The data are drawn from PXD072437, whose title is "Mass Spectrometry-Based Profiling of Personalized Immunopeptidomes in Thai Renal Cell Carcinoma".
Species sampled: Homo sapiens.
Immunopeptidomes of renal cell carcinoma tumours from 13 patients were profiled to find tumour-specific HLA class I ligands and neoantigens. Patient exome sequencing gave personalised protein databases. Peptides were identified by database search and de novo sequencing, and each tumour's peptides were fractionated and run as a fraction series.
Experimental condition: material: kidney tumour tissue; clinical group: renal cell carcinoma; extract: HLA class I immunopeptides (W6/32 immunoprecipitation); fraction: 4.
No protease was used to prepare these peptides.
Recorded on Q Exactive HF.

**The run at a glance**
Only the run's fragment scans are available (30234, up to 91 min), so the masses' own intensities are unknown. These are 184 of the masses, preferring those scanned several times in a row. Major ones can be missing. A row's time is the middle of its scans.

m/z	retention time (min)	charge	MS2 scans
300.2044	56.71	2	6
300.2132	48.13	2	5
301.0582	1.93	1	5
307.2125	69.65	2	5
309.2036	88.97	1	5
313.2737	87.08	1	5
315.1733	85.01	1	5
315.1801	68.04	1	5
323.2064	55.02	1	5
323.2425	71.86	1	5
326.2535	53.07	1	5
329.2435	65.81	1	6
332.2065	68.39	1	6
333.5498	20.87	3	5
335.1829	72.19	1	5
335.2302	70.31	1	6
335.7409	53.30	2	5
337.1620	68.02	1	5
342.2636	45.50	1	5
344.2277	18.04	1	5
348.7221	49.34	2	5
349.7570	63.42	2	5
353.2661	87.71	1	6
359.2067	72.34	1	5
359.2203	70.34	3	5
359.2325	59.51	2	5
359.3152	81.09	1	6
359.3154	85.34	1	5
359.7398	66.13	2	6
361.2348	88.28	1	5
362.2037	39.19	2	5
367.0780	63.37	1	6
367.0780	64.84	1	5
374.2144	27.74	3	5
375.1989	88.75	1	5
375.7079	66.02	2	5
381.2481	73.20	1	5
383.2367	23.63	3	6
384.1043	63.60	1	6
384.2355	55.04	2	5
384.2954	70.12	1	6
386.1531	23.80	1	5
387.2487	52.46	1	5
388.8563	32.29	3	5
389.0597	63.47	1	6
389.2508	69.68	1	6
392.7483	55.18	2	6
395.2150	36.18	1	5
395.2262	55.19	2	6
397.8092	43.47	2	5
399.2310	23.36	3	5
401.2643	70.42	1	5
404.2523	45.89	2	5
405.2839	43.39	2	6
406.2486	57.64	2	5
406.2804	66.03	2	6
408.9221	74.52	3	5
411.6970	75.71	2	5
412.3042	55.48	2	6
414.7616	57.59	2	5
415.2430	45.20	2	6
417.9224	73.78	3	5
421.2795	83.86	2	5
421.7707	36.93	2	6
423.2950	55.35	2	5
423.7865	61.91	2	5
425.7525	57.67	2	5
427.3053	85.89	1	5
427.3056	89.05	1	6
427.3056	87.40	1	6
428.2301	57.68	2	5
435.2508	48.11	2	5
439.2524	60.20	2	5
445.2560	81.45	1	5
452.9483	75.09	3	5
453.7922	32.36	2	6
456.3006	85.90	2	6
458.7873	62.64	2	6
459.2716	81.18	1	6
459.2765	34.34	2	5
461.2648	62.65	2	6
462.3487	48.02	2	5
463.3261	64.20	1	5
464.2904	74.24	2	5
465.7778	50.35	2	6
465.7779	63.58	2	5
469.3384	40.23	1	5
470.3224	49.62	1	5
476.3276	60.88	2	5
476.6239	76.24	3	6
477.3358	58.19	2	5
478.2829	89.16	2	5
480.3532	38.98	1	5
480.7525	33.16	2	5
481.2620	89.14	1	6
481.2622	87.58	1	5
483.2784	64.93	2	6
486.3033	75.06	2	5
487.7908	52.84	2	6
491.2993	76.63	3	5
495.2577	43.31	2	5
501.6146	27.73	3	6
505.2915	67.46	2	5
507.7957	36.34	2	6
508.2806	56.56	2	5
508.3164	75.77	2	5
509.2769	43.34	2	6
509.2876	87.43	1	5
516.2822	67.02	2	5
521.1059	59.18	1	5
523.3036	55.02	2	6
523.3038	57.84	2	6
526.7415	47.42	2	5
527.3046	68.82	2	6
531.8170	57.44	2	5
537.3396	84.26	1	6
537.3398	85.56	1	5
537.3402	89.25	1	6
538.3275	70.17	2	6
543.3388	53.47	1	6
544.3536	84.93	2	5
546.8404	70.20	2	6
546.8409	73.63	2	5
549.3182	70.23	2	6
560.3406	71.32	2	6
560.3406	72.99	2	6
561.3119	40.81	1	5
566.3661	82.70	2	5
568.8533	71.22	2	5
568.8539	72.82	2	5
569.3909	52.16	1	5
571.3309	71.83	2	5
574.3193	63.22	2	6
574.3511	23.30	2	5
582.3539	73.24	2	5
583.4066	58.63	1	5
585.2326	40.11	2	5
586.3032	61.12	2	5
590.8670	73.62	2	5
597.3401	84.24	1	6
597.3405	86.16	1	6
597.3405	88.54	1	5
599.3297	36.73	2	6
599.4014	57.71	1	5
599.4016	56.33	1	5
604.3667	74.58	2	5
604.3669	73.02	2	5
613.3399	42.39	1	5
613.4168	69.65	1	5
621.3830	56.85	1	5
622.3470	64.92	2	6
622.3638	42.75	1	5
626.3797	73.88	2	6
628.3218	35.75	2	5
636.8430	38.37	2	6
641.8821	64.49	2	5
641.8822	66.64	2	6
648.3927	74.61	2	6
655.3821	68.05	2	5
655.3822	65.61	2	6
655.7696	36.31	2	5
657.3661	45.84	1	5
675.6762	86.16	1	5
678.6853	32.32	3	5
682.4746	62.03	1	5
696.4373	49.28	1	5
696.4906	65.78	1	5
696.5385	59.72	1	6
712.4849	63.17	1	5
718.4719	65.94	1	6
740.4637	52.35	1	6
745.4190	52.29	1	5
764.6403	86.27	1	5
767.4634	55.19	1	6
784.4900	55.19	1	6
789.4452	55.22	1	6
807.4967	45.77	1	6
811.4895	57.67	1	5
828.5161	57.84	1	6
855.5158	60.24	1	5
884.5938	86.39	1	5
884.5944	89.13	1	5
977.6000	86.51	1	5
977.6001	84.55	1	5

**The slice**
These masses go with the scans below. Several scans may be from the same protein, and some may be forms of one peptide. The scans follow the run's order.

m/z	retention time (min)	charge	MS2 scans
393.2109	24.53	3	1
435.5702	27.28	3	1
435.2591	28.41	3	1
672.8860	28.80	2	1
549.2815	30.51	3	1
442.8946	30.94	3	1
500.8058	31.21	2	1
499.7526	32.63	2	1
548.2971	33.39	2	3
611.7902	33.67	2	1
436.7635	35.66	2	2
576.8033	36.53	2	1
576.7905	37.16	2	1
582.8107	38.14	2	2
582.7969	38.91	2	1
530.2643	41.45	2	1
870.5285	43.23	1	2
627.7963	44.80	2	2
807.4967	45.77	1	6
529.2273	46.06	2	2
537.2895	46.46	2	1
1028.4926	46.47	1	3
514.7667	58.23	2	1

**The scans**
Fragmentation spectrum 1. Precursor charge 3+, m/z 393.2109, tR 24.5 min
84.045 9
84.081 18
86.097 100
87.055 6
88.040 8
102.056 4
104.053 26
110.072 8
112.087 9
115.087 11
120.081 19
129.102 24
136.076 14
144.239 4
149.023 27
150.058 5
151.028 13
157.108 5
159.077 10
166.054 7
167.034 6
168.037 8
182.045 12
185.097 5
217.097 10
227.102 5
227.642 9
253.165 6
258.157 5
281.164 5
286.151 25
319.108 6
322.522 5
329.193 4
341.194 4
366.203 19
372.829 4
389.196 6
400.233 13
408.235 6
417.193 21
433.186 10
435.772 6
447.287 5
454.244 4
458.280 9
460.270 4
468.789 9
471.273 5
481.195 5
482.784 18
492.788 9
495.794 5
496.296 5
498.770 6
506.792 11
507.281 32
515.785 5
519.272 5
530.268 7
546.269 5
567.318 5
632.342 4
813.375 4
Ranking:
  REMLIRVNM(ox) | low
  REM(ox)LIRVNM | low
Annotation for the leading candidate:
  84.045 imm E-H2O
  86.097 imm L/I
  87.055 imm N
  102.056 imm E
  104.053 imm M
  112.087 imm R-NH3
  166.054 y1
  258.157 a2
  286.151 b2
  389.196 a3
  400.233 b6^2+
  417.193 b3
  506.792 b8^2+
  530.268 b4

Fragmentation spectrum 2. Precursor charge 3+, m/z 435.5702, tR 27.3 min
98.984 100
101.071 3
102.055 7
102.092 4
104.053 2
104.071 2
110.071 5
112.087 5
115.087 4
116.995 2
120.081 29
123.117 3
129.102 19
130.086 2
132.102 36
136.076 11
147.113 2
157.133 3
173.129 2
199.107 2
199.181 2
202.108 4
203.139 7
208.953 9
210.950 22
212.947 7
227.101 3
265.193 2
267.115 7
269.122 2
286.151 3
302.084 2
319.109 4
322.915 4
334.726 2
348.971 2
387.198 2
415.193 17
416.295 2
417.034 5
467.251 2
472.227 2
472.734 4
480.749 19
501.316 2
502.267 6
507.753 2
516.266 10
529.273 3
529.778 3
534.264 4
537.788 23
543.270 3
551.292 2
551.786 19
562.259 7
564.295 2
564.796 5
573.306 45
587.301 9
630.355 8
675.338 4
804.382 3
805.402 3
Ranking:
  REEFLERAAAL | high
Annotation:
  102.055 imm E
  112.087 imm R-NH3
  120.081 imm F
  132.102 y1
  203.139 y2
  269.122 b2-NH3
  286.151 b2
  387.198 a3
  415.193 b3
  472.227 b7-NH3^2+
  480.749 b7^2+
  501.316 y5
  507.753 b8-NH3^2+
  516.266 b8^2+
  534.264 a4
  543.270 b9-NH3^2+
  551.786 b9^2+
  562.259 b4
  587.301 b10^2+
  630.355 y6
  675.338 b5
  804.382 b6

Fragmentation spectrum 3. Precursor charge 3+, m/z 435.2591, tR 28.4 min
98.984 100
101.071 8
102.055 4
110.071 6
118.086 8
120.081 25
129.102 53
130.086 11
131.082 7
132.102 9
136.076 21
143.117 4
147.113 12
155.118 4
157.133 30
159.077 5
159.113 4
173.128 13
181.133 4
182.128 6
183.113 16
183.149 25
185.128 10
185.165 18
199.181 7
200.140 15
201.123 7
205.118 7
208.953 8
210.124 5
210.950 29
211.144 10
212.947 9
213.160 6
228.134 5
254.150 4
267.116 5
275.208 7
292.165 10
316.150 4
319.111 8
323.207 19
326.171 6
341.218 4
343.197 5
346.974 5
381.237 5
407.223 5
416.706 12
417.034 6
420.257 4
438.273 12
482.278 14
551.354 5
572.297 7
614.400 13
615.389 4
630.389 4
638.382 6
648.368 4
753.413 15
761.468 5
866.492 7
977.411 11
Ranking:
  QVLPLDSIYKK | high
Annotation:
  101.071 a1
  129.102 y1-H2O
  130.086 y1-NH3
  136.076 imm Y
  147.113 y1
  200.140 a2
  210.124 b2-H2O
  228.134 b2
  275.208 y2
  316.150 internal LDS
  323.207 b3-H2O
  326.171 internal PLD
  341.218 b3
  420.257 b4-H2O
  438.273 b4
  482.278 y8^2+
  551.354 b5
  638.382 y5
  648.368 b6-H2O
  753.413 b7
  866.492 b8

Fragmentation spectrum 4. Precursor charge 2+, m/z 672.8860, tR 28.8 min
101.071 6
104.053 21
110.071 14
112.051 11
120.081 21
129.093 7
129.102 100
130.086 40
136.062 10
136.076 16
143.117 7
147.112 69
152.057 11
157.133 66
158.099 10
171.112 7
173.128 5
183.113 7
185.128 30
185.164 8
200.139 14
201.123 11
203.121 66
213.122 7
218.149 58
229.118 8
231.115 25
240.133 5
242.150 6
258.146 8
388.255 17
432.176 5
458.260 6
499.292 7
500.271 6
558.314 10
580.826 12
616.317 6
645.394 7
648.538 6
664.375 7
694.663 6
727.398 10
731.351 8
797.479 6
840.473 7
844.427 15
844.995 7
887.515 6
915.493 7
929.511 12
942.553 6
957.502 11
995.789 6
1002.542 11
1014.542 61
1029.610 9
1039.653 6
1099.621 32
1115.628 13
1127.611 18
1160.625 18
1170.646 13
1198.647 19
Ranking:
  AIMSGRDLIGIAK | high
Annotation:
  104.053 imm M
  129.102 y1-H2O
  130.086 y1-NH3
  143.117 internal IG-CO
  147.112 y1
  157.133 a2
  171.112 internal IG
  185.128 b2
  200.139 y2-H2O
  201.123 y2-NH3
  218.149 y2
  229.118 internal DL
  242.150 internal GIA
  388.255 y4
  580.826 y11^2+
  616.317 b6
  664.375 p-NH3^2+
  731.351 b7
  844.427 b8
  957.502 b9
  1014.542 b10
  1029.610 y10
  1099.621 a11
  1127.611 b11
  1160.625 y11
  1198.647 b12

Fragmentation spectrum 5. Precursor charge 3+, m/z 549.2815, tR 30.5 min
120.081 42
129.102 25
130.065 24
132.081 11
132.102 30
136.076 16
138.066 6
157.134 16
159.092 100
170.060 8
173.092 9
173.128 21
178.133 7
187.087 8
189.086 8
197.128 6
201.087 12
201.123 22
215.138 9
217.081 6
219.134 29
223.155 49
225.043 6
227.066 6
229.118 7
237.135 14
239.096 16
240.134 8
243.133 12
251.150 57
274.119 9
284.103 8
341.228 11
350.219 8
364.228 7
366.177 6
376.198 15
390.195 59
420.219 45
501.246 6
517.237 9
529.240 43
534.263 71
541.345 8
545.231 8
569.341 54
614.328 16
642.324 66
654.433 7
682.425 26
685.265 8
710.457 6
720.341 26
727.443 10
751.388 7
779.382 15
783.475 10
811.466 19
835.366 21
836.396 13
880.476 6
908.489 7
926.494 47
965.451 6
Ranking:
  ALRVELEDWNGRTS | high
Annotation:
  157.134 a2
  159.092 imm W
  189.086 y2-H2O
  201.123 internal VE-CO
  215.138 internal EL-CO
  229.118 internal VE
  243.133 internal EL
  341.228 b3
  420.219 y4
  517.237 y5-NH3
  534.263 y5
  541.345 a5
  569.341 b5
  642.324 b11^2+
  654.433 a6
  682.425 b6
  720.341 y6
  779.382 y13-NH3^2+
  783.475 a7
  811.466 b7
  835.366 y7
  908.489 b8-H2O
  926.494 b8

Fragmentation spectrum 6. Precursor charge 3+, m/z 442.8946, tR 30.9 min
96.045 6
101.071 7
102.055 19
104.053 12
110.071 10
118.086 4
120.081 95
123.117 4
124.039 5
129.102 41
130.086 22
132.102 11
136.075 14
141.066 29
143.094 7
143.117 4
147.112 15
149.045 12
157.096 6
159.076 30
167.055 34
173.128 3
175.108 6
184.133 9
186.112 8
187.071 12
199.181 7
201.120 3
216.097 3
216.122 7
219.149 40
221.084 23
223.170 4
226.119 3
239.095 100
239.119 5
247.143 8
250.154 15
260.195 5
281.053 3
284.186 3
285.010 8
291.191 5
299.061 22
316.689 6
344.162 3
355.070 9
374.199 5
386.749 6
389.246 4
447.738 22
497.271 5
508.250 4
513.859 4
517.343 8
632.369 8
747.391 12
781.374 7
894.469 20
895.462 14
Ranking:
  GEFVFDDKTRL | high
Annotation:
  102.055 imm E
  120.081 imm F
  132.102 y1
  159.076 a2
  187.071 b2
  316.689 y5^2+
  374.199 y6^2+
  389.246 y3
  447.738 y7^2+
  497.271 y8^2+
  517.343 y4
  632.369 y5
  747.391 y6
  894.469 y7

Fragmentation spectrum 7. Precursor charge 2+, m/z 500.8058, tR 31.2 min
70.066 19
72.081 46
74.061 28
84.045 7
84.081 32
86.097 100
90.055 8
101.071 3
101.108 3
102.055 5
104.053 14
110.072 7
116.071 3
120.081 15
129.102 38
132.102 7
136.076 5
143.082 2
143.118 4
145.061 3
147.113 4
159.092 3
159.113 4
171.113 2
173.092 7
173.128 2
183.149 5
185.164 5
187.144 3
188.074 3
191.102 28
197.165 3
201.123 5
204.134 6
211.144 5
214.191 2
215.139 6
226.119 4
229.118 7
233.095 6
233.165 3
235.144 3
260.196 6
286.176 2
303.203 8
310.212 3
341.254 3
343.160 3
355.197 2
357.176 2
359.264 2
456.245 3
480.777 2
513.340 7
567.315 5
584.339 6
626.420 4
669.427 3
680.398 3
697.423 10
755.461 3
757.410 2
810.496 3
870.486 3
Ranking:
  KLVENLLTA | high
Annotation:
  72.081 imm V
  74.061 imm T
  84.045 imm E-H2O
  84.081 imm K-NH3
  86.097 imm L/I
  90.055 y1
  101.108 a1
  102.055 imm E
  173.092 y2-H2O
  187.144 internal LT-CO
  191.102 y2
  201.123 internal VE-CO
  214.191 a2
  215.139 internal LT
  229.118 internal VE
  286.176 y3-H2O
  341.254 b3
  343.160 internal VEN
  357.176 internal ENL
  456.245 internal LVEN
  567.315 b5-NH3
  584.339 b5
  669.427 a6
  680.398 b6-NH3
  697.423 b6

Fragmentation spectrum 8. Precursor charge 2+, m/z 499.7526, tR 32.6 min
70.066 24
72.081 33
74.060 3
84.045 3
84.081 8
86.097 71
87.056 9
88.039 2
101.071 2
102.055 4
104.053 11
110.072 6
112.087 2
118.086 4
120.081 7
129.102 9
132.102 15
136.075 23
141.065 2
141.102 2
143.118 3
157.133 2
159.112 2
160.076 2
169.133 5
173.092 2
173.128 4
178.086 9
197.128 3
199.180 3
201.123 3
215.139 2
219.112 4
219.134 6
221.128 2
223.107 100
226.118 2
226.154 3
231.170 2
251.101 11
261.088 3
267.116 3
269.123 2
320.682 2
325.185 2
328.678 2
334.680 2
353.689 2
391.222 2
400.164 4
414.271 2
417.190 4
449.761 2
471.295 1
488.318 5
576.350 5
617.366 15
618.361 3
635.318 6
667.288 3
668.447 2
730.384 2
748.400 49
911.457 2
Ranking:
  SYMERLSL | high
Annotation:
  84.045 imm E-H2O
  86.097 imm L/I
  102.055 imm E
  104.053 imm M
  112.087 imm R-NH3
  132.102 y1
  136.075 imm Y
  201.123 y2-H2O
  219.134 y2
  223.107 a2
  251.101 b2
  261.088 internal ME
  417.190 internal MER
  471.295 y4-NH3
  488.318 y4
  617.366 y5
  667.288 b5
  730.384 y6-H2O
  748.400 y6
  911.457 y7

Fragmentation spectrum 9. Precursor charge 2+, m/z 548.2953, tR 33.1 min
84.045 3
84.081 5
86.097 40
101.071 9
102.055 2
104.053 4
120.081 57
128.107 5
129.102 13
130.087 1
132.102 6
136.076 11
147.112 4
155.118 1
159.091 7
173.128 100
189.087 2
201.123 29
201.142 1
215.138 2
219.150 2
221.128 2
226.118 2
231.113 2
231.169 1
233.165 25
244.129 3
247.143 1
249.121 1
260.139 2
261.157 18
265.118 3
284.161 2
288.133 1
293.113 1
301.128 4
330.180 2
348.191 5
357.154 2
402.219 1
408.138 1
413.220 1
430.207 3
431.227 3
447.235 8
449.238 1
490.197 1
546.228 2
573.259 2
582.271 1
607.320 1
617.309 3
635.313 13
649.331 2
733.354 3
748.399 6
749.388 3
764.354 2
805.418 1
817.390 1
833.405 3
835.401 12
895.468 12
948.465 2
Ranking:
  TVFLSTWNK | high
Annotation:
  84.081 imm K-NH3
  86.097 imm L/I
  120.081 imm F
  129.102 y1-H2O
  130.087 y1-NH3
  147.112 y1
  159.091 imm W
  173.128 a2
  189.087 internal ST
  201.123 b2
  219.150 internal VF-CO
  244.129 y2-NH3
  247.143 internal VF
  260.139 internal TW-CO
  261.157 y2
  288.133 internal TW
  301.128 internal WN
  330.180 b3-H2O
  348.191 b3
  430.207 y3-NH3
  447.235 y3
  449.238 internal FLST
  617.309 y5-H2O
  635.313 y5
  748.399 y6
  895.468 y7

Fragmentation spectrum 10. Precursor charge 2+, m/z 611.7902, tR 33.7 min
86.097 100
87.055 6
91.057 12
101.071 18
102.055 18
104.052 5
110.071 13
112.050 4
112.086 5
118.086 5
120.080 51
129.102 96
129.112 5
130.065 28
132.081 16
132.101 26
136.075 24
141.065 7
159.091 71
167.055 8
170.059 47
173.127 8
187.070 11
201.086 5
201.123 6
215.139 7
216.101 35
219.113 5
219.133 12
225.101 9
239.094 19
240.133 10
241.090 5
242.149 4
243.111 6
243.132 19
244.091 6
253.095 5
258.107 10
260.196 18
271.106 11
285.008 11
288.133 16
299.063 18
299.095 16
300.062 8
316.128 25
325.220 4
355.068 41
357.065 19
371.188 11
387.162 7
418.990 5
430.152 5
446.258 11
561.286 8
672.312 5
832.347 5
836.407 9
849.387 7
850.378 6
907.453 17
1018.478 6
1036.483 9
Ranking:
  WEAFQDGEKL | high
Annotation:
  86.097 imm L/I
  101.071 imm Q
  102.055 imm E
  120.080 imm F
  132.101 y1
  159.091 imm W
  260.196 y2
  288.133 a2
  316.128 b2
  387.162 b3
  430.152 internal QDGE
  446.258 y4
  561.286 y5
  672.312 y6-NH3
  836.407 y7
  907.453 y8
  1018.478 y9-H2O
  1036.483 y9

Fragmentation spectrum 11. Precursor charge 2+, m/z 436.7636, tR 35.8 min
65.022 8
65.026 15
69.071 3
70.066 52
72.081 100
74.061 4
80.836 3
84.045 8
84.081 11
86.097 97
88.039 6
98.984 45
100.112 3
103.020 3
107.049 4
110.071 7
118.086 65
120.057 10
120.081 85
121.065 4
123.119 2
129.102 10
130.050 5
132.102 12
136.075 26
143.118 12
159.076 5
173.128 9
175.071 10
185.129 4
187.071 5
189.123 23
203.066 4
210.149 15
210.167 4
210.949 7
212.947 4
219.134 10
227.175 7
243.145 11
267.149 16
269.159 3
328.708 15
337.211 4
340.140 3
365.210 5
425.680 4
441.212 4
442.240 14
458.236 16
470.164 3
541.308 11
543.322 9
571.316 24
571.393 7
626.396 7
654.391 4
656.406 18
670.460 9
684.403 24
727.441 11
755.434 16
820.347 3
Ranking:
  DSVRLLAV | high
Annotation:
  72.081 imm V
  86.097 imm L/I
  88.039 a1
  118.086 y1
  175.071 a2
  185.129 internal LA
  189.123 y2
  203.066 b2
  227.175 internal LL
  441.212 b4-NH3
  458.236 b4
  543.322 a5
  571.316 b5
  571.393 y5
  656.406 a6
  670.460 y6
  684.403 b6
  727.441 a7
  755.434 b7

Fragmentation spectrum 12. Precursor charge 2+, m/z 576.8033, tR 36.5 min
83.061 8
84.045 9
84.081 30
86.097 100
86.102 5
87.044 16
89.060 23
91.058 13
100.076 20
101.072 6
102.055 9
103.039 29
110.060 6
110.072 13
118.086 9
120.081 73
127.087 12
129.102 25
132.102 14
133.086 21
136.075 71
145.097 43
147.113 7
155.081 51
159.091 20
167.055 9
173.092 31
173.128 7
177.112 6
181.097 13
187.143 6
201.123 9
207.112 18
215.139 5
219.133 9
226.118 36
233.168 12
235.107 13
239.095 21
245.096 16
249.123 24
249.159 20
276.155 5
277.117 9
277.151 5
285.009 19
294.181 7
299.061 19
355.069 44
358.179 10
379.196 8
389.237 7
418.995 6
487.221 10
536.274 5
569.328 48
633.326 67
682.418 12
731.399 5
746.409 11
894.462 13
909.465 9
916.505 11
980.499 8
Ranking:
  ATAYLPM(ox)LEK | high
Annotation:
  84.045 imm E-H2O
  84.081 imm K-NH3
  86.097 imm L/I
  102.055 imm E
  129.102 y1-H2O
  136.075 imm Y
  145.097 a2
  147.113 y1
  155.081 b2-H2O
  173.092 b2
  226.118 b3-H2O
  276.155 y2
  358.179 internal LPM(ox)
  389.237 y3
  487.221 internal PM(ox)LE
  536.274 y4
  569.328 y5-CH4SO
  633.326 y5
  746.409 y6
  909.465 y7
  916.505 y8-CH4SO
  980.499 y8

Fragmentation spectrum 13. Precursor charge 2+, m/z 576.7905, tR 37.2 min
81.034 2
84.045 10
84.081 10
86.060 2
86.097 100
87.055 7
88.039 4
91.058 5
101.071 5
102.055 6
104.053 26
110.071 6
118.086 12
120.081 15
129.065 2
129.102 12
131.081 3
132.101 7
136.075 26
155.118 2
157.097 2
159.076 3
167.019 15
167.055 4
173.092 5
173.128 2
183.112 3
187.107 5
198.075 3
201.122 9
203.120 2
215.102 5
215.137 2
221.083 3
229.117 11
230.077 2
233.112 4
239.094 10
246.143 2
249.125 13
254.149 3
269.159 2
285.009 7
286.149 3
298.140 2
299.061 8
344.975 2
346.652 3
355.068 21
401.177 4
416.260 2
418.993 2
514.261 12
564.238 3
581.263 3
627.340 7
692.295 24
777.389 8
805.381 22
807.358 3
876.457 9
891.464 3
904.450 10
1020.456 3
Ranking:
  REDYQLVMV | high
Annotation:
  84.045 imm E-H2O
  86.097 imm L/I
  88.039 imm D
  101.071 imm Q
  102.055 imm E
  104.053 imm M
  118.086 y1
  136.075 imm Y
  249.125 y2
  286.149 b2
  346.652 b5^2+
  401.177 b3
  564.238 b4
  692.295 b5
  777.389 a6
  805.381 b6
  876.457 a7
  904.450 b7

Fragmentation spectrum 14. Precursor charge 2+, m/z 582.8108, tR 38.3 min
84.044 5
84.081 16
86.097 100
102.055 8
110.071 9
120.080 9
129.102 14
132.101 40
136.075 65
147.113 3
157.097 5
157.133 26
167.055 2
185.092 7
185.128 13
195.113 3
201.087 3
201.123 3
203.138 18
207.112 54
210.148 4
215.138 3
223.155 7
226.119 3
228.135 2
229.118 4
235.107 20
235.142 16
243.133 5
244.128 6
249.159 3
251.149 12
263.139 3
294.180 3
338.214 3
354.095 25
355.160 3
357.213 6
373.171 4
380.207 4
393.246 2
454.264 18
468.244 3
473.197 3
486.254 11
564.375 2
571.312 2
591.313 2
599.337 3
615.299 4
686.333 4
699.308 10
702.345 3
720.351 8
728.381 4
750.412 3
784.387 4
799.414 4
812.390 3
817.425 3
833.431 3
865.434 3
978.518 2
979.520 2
Ranking:
  AYIDKEIEAL | fairly high
Annotation:
  84.044 imm E-H2O
  84.081 imm K-NH3
  86.097 imm L/I
  102.055 imm E
  132.101 y1
  136.075 imm Y
  185.128 y2-H2O
  201.087 internal EA
  201.123 internal ID-CO
  203.138 y2
  207.112 a2
  215.138 internal EI-CO
  229.118 internal ID
  235.107 b2
  243.133 internal EI
  244.128 internal DK
  355.160 internal DKE-H2O
  357.213 internal IDK
  373.171 internal DKE
  486.254 internal IDKE
  591.313 b5
  702.345 b6-H2O
  720.351 b6
  799.414 y7-H2O
  817.425 y7
  833.431 b7

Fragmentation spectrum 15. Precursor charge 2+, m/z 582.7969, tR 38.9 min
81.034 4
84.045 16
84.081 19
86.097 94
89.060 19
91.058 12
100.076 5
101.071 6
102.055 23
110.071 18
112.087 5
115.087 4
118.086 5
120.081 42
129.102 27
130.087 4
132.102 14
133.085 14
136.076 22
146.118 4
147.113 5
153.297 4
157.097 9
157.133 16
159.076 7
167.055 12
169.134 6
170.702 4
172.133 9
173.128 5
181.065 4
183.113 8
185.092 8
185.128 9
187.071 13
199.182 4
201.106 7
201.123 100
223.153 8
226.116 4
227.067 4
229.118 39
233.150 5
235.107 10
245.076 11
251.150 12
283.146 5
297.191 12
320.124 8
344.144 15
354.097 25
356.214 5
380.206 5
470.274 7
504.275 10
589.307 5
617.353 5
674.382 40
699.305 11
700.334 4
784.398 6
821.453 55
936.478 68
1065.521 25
Ranking:
  VEDFGLRDTL | high
Annotation:
  84.045 imm E-H2O
  86.097 imm L/I
  102.055 imm E
  112.087 imm R-NH3
  120.081 imm F
  132.102 y1
  201.123 a2
  227.067 internal ED-H2O
  229.118 b2
  233.150 y2
  245.076 internal ED
  320.124 internal DFG
  344.144 b3
  504.275 y4
  674.382 y6
  821.453 y7
  936.478 y8
  1065.521 y9

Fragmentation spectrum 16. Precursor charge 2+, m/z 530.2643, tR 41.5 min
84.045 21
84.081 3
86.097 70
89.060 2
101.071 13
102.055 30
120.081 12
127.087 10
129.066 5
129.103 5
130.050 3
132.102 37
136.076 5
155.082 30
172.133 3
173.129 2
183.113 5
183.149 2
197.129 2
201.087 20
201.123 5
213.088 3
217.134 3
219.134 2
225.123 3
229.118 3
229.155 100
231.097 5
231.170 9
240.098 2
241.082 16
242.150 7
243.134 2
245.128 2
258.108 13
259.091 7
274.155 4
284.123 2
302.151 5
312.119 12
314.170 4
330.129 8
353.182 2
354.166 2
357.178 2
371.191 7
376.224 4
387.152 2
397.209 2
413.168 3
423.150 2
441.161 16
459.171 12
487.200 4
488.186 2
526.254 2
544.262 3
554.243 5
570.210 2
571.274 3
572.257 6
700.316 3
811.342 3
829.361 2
Ranking:
  EEAEIQEVL | high
Annotation:
  84.045 imm E-H2O
  86.097 imm L/I
  101.071 imm Q
  102.055 a1
  132.102 y1
  201.087 internal EA
  201.123 internal EV-CO
  225.123 internal EI-H2O
  229.118 internal EV
  231.097 a2
  231.170 y2
  240.098 internal QE-H2O
  241.082 b2-H2O
  242.150 internal IQ
  243.134 internal EI
  258.108 internal QE
  259.091 b2
  312.119 b3-H2O
  314.170 internal AEI
  330.129 b3
  353.182 internal EIQ-H2O
  357.178 internal QEV
  371.191 internal EIQ
  441.161 b4-H2O
  459.171 b4
  544.262 a5
  554.243 b5-H2O
  572.257 b5
  700.316 b6
  811.342 b7-H2O
  829.361 b7

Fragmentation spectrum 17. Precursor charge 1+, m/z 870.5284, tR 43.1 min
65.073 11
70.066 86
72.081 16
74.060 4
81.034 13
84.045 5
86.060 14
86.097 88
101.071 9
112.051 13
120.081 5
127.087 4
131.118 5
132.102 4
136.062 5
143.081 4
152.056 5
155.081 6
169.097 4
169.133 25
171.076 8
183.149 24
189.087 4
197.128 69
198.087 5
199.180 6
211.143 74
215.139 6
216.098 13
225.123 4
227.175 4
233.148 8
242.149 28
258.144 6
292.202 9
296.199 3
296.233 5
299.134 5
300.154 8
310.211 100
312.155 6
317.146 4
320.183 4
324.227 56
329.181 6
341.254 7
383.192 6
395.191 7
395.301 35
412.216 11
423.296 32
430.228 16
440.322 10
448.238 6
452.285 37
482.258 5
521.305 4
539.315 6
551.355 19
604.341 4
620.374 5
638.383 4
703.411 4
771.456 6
Ranking:
  VPLIQSTI | fairly high
  VPILQSIT | very low
Annotation for the leading candidate:
  70.066 imm P
  72.081 imm V
  74.060 imm T
  84.045 imm Q-NH3
  86.097 imm L/I
  101.071 imm Q
  132.102 y1
  169.133 a2
  171.076 internal ST-H2O
  183.149 internal PL-CO
  189.087 internal ST
  197.128 b2
  198.087 internal QS-H2O
  199.180 internal LI-CO
  211.143 internal PL
  215.139 y2-H2O
  216.098 internal QS
  227.175 internal LI
  233.148 y2
  242.149 internal IQ
  299.134 internal QST-H2O
  310.211 b3
  317.146 internal QST
  320.183 y3
  324.227 internal PLI
  329.181 internal IQS
  395.301 a4
  423.296 b4
  430.228 y4-H2O
  448.238 y4
  452.285 internal PLIQ
  539.315 internal PLIQS
  551.355 b5
  620.374 b6-H2O
  638.383 b6
  771.456 y7

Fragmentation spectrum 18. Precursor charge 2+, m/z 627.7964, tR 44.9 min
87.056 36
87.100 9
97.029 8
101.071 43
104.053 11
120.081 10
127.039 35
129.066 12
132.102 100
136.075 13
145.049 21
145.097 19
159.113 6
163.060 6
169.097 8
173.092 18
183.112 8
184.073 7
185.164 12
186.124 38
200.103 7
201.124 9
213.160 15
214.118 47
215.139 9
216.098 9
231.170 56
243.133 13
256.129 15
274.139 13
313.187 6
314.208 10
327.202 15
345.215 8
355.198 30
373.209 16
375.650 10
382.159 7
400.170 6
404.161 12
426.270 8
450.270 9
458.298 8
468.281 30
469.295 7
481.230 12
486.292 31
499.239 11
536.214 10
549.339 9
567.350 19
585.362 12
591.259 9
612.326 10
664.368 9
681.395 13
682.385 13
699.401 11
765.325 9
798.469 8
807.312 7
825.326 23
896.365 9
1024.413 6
Ranking:
  MPYSGMTGAQVI | fairly high
Annotation:
  101.071 imm Q
  104.053 imm M
  132.102 y1
  136.075 imm Y
  213.160 y2-H2O
  231.170 y2
  536.214 b5
  807.312 b8-H2O
  825.326 b8
  896.365 b9
  1024.413 b10

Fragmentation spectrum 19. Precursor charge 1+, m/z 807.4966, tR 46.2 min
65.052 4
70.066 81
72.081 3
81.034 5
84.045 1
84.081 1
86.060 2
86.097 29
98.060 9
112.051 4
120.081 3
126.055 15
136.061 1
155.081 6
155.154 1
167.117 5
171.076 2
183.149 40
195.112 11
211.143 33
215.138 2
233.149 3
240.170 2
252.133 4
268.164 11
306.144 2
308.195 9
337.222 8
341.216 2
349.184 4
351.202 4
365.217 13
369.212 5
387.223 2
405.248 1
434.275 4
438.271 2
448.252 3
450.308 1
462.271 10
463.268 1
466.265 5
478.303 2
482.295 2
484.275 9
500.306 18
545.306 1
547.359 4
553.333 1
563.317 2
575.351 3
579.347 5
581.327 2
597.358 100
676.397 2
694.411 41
Ranking:
  LPPPGLTI | fairly high
  LPPGLPLT | very low
Annotation for the leading candidate:
  70.066 imm P
  86.097 imm L/I
  155.081 internal PG
  167.117 internal PP-CO
  183.149 a2
  195.112 internal PP
  211.143 b2
  215.138 y2-H2O
  233.149 y2
  252.133 internal PPG
  268.164 internal PGL
  308.195 b3
  349.184 internal PPPG
  365.217 internal PPGL
  369.212 internal PGLT
  405.248 b4
  434.275 a5
  462.271 b5
  466.265 internal PPGLT
  482.295 y5-H2O
  500.306 y5
  547.359 a6
  563.317 internal PPPGLT
  575.351 b6
  579.347 y6-H2O
  597.358 y6
  676.397 b7
  694.411 y7

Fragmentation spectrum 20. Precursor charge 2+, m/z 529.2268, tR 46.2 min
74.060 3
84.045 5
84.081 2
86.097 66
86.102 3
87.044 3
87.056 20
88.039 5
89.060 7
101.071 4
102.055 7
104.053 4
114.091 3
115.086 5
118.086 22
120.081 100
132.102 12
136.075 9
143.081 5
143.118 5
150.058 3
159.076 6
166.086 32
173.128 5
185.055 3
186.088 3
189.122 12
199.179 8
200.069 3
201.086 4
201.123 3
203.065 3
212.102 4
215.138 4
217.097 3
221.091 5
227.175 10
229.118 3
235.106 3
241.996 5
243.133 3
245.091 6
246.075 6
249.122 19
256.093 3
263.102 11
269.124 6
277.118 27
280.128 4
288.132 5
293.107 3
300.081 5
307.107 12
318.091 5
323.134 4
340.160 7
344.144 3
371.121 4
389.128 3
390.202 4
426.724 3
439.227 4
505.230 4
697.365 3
Ranking:
  FEIDDSANF | fairly high
Annotation:
  84.045 imm E-H2O
  86.097 imm L/I
  87.056 imm N
  88.039 imm D
  102.055 imm E
  120.081 imm F
  159.076 internal SA
  166.086 y1
  185.055 internal DS-H2O
  186.088 internal AN
  201.123 internal ID-CO
  203.065 internal DS
  215.138 internal EI-CO
  229.118 internal ID
  243.133 internal EI
  249.122 a2
  263.102 y2-NH3
  277.118 b2
  280.128 y2
  300.081 internal DDS-H2O
  318.091 internal DDS
  344.144 internal IDD
  389.128 internal DDSA
  390.202 b3
  505.230 b4

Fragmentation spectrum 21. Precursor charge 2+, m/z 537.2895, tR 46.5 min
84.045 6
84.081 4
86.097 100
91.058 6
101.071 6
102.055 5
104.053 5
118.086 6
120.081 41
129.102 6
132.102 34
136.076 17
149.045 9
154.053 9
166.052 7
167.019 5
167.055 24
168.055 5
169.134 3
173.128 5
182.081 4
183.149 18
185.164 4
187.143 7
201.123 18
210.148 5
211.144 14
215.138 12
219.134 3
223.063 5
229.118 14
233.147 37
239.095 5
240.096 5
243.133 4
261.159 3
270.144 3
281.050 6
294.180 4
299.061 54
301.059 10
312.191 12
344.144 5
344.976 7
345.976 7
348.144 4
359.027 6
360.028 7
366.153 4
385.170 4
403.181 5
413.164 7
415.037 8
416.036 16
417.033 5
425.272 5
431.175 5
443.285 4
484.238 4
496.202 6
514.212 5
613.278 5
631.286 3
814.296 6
Ranking:
  VEDSVTPITL | high
Annotation:
  84.045 imm E-H2O
  86.097 imm L/I
  102.055 imm E
  132.102 y1
  201.123 a2
  215.138 y2-H2O
  229.118 b2
  233.147 y2
  294.180 internal TPI-H2O
  312.191 internal TPI
  344.144 b3
  403.181 a4
  413.164 b4-H2O
  425.272 y4-H2O
  431.175 b4
  443.285 y4
  613.278 b6-H2O
  631.286 b6

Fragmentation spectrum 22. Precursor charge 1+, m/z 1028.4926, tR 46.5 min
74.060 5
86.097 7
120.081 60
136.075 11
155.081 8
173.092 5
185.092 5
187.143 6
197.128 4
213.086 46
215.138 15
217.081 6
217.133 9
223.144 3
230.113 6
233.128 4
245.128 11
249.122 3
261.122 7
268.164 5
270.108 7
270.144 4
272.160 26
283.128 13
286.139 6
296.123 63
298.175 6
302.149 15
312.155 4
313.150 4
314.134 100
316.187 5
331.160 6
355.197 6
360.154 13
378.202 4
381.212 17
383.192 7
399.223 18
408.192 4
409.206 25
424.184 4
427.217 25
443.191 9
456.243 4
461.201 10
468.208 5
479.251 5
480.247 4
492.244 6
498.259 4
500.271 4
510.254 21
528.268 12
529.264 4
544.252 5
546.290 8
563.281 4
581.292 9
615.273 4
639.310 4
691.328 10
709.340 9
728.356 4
Ranking:
  ATFPDTLTY | fairly high
Annotation:
  74.060 imm T
  86.097 imm L/I
  120.081 imm F
  136.075 imm Y
  173.092 b2
  283.128 y2
  378.202 y3-H2O
  479.251 y4-H2O
  615.273 b6-H2O
  691.328 y6-H2O
  709.340 y6
  728.356 b7-H2O

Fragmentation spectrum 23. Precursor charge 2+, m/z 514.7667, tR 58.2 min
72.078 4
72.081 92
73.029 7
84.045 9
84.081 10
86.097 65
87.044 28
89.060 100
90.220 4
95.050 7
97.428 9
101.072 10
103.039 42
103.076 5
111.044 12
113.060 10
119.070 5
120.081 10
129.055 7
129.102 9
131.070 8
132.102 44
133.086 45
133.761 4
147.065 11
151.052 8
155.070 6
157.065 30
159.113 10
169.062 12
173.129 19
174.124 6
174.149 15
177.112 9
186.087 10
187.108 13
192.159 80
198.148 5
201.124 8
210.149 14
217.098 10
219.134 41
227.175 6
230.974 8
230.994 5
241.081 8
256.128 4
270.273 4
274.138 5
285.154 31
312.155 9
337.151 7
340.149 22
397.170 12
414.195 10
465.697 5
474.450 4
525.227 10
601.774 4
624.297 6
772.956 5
Ranking:
  (pyro)-QEVGQVSVSL | high
Annotation:
  72.081 imm V
  84.045 a1
  86.097 imm L/I
  101.072 imm Q
  132.102 y1
  201.124 y2-H2O
  219.134 y2
  241.081 b2
  256.128 internal SVS-H2O
  274.138 internal SVS
  285.154 internal VGQ
  312.155 a3
  340.149 b3
  397.170 b4
  414.195 internal EVGQ
  525.227 b5
  624.297 b6

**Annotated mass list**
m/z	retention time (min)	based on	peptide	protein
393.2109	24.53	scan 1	REMLIRVNM(ox) (site uncertain)	SEPTIN6 (or a close relative)
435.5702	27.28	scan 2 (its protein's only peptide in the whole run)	REEFLERAAAL	TPGS1 (rests on one peptide)
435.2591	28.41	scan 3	QVLPLDSIYKK	SMCHD1
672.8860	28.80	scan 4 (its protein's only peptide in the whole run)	AIMSGRDLIGIAK	DDX46 (rests on one peptide)
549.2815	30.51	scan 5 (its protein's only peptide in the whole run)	ALRVELEDWNGRTS	FGG (rests on one peptide)
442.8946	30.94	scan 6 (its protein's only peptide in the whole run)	GEFVFDDKTRL	WWC3 (rests on one peptide)
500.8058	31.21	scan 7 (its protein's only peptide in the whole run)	KLVENLLTA	RGL1 (rests on one peptide)
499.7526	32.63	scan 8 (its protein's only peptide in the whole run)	SYMERLSL	NAIP (rests on one peptide)
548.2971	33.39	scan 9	TVFLSTWNK	RNF213
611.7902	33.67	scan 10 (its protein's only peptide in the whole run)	WEAFQDGEKL	NPTX2 (rests on one peptide)
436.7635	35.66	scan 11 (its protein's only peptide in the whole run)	DSVRLLAV	PPP2R1A (or a close relative) (rests on one peptide)
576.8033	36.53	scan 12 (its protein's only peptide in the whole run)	ATAYLPM(ox)LEK	BHLHE40 (rests on one peptide)
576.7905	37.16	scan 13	REDYQLVMV	RNF213
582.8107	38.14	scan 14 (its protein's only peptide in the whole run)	AYIDKEIEAL	SULF1 (rests on one peptide)
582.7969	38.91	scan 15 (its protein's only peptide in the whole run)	VEDFGLRDTL	MIGA1 (rests on one peptide)
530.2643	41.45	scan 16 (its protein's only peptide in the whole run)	EEAEIQEVL	PNMA2 (rests on one peptide)
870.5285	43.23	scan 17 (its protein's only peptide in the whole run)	VPLIQSTI	RIF1 (rests on one peptide)
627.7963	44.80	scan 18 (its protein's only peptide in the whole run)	MPYSGMTGAQVI	FRK (rests on one peptide)
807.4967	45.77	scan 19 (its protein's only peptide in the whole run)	LPPPGLTI	MITF (rests on one peptide)
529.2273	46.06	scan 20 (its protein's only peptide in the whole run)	FEIDDSANF	EMC10 (rests on one peptide)
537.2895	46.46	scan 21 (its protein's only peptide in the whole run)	VEDSVTPITL	ITGAX (rests on one peptide)
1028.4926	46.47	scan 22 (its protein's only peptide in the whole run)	ATFPDTLTY	ITGA6 (rests on one peptide)
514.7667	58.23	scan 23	(pyro)-QEVGQVSVSL	ITGAV

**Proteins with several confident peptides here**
- Scans 9 and 13: 2 peptides of E3 ubiquitin-protein ligase RNF213 (RNF213, Q63HN8). These scans cover residues 1921-1929 and 4830-4838 of its 5207 residues.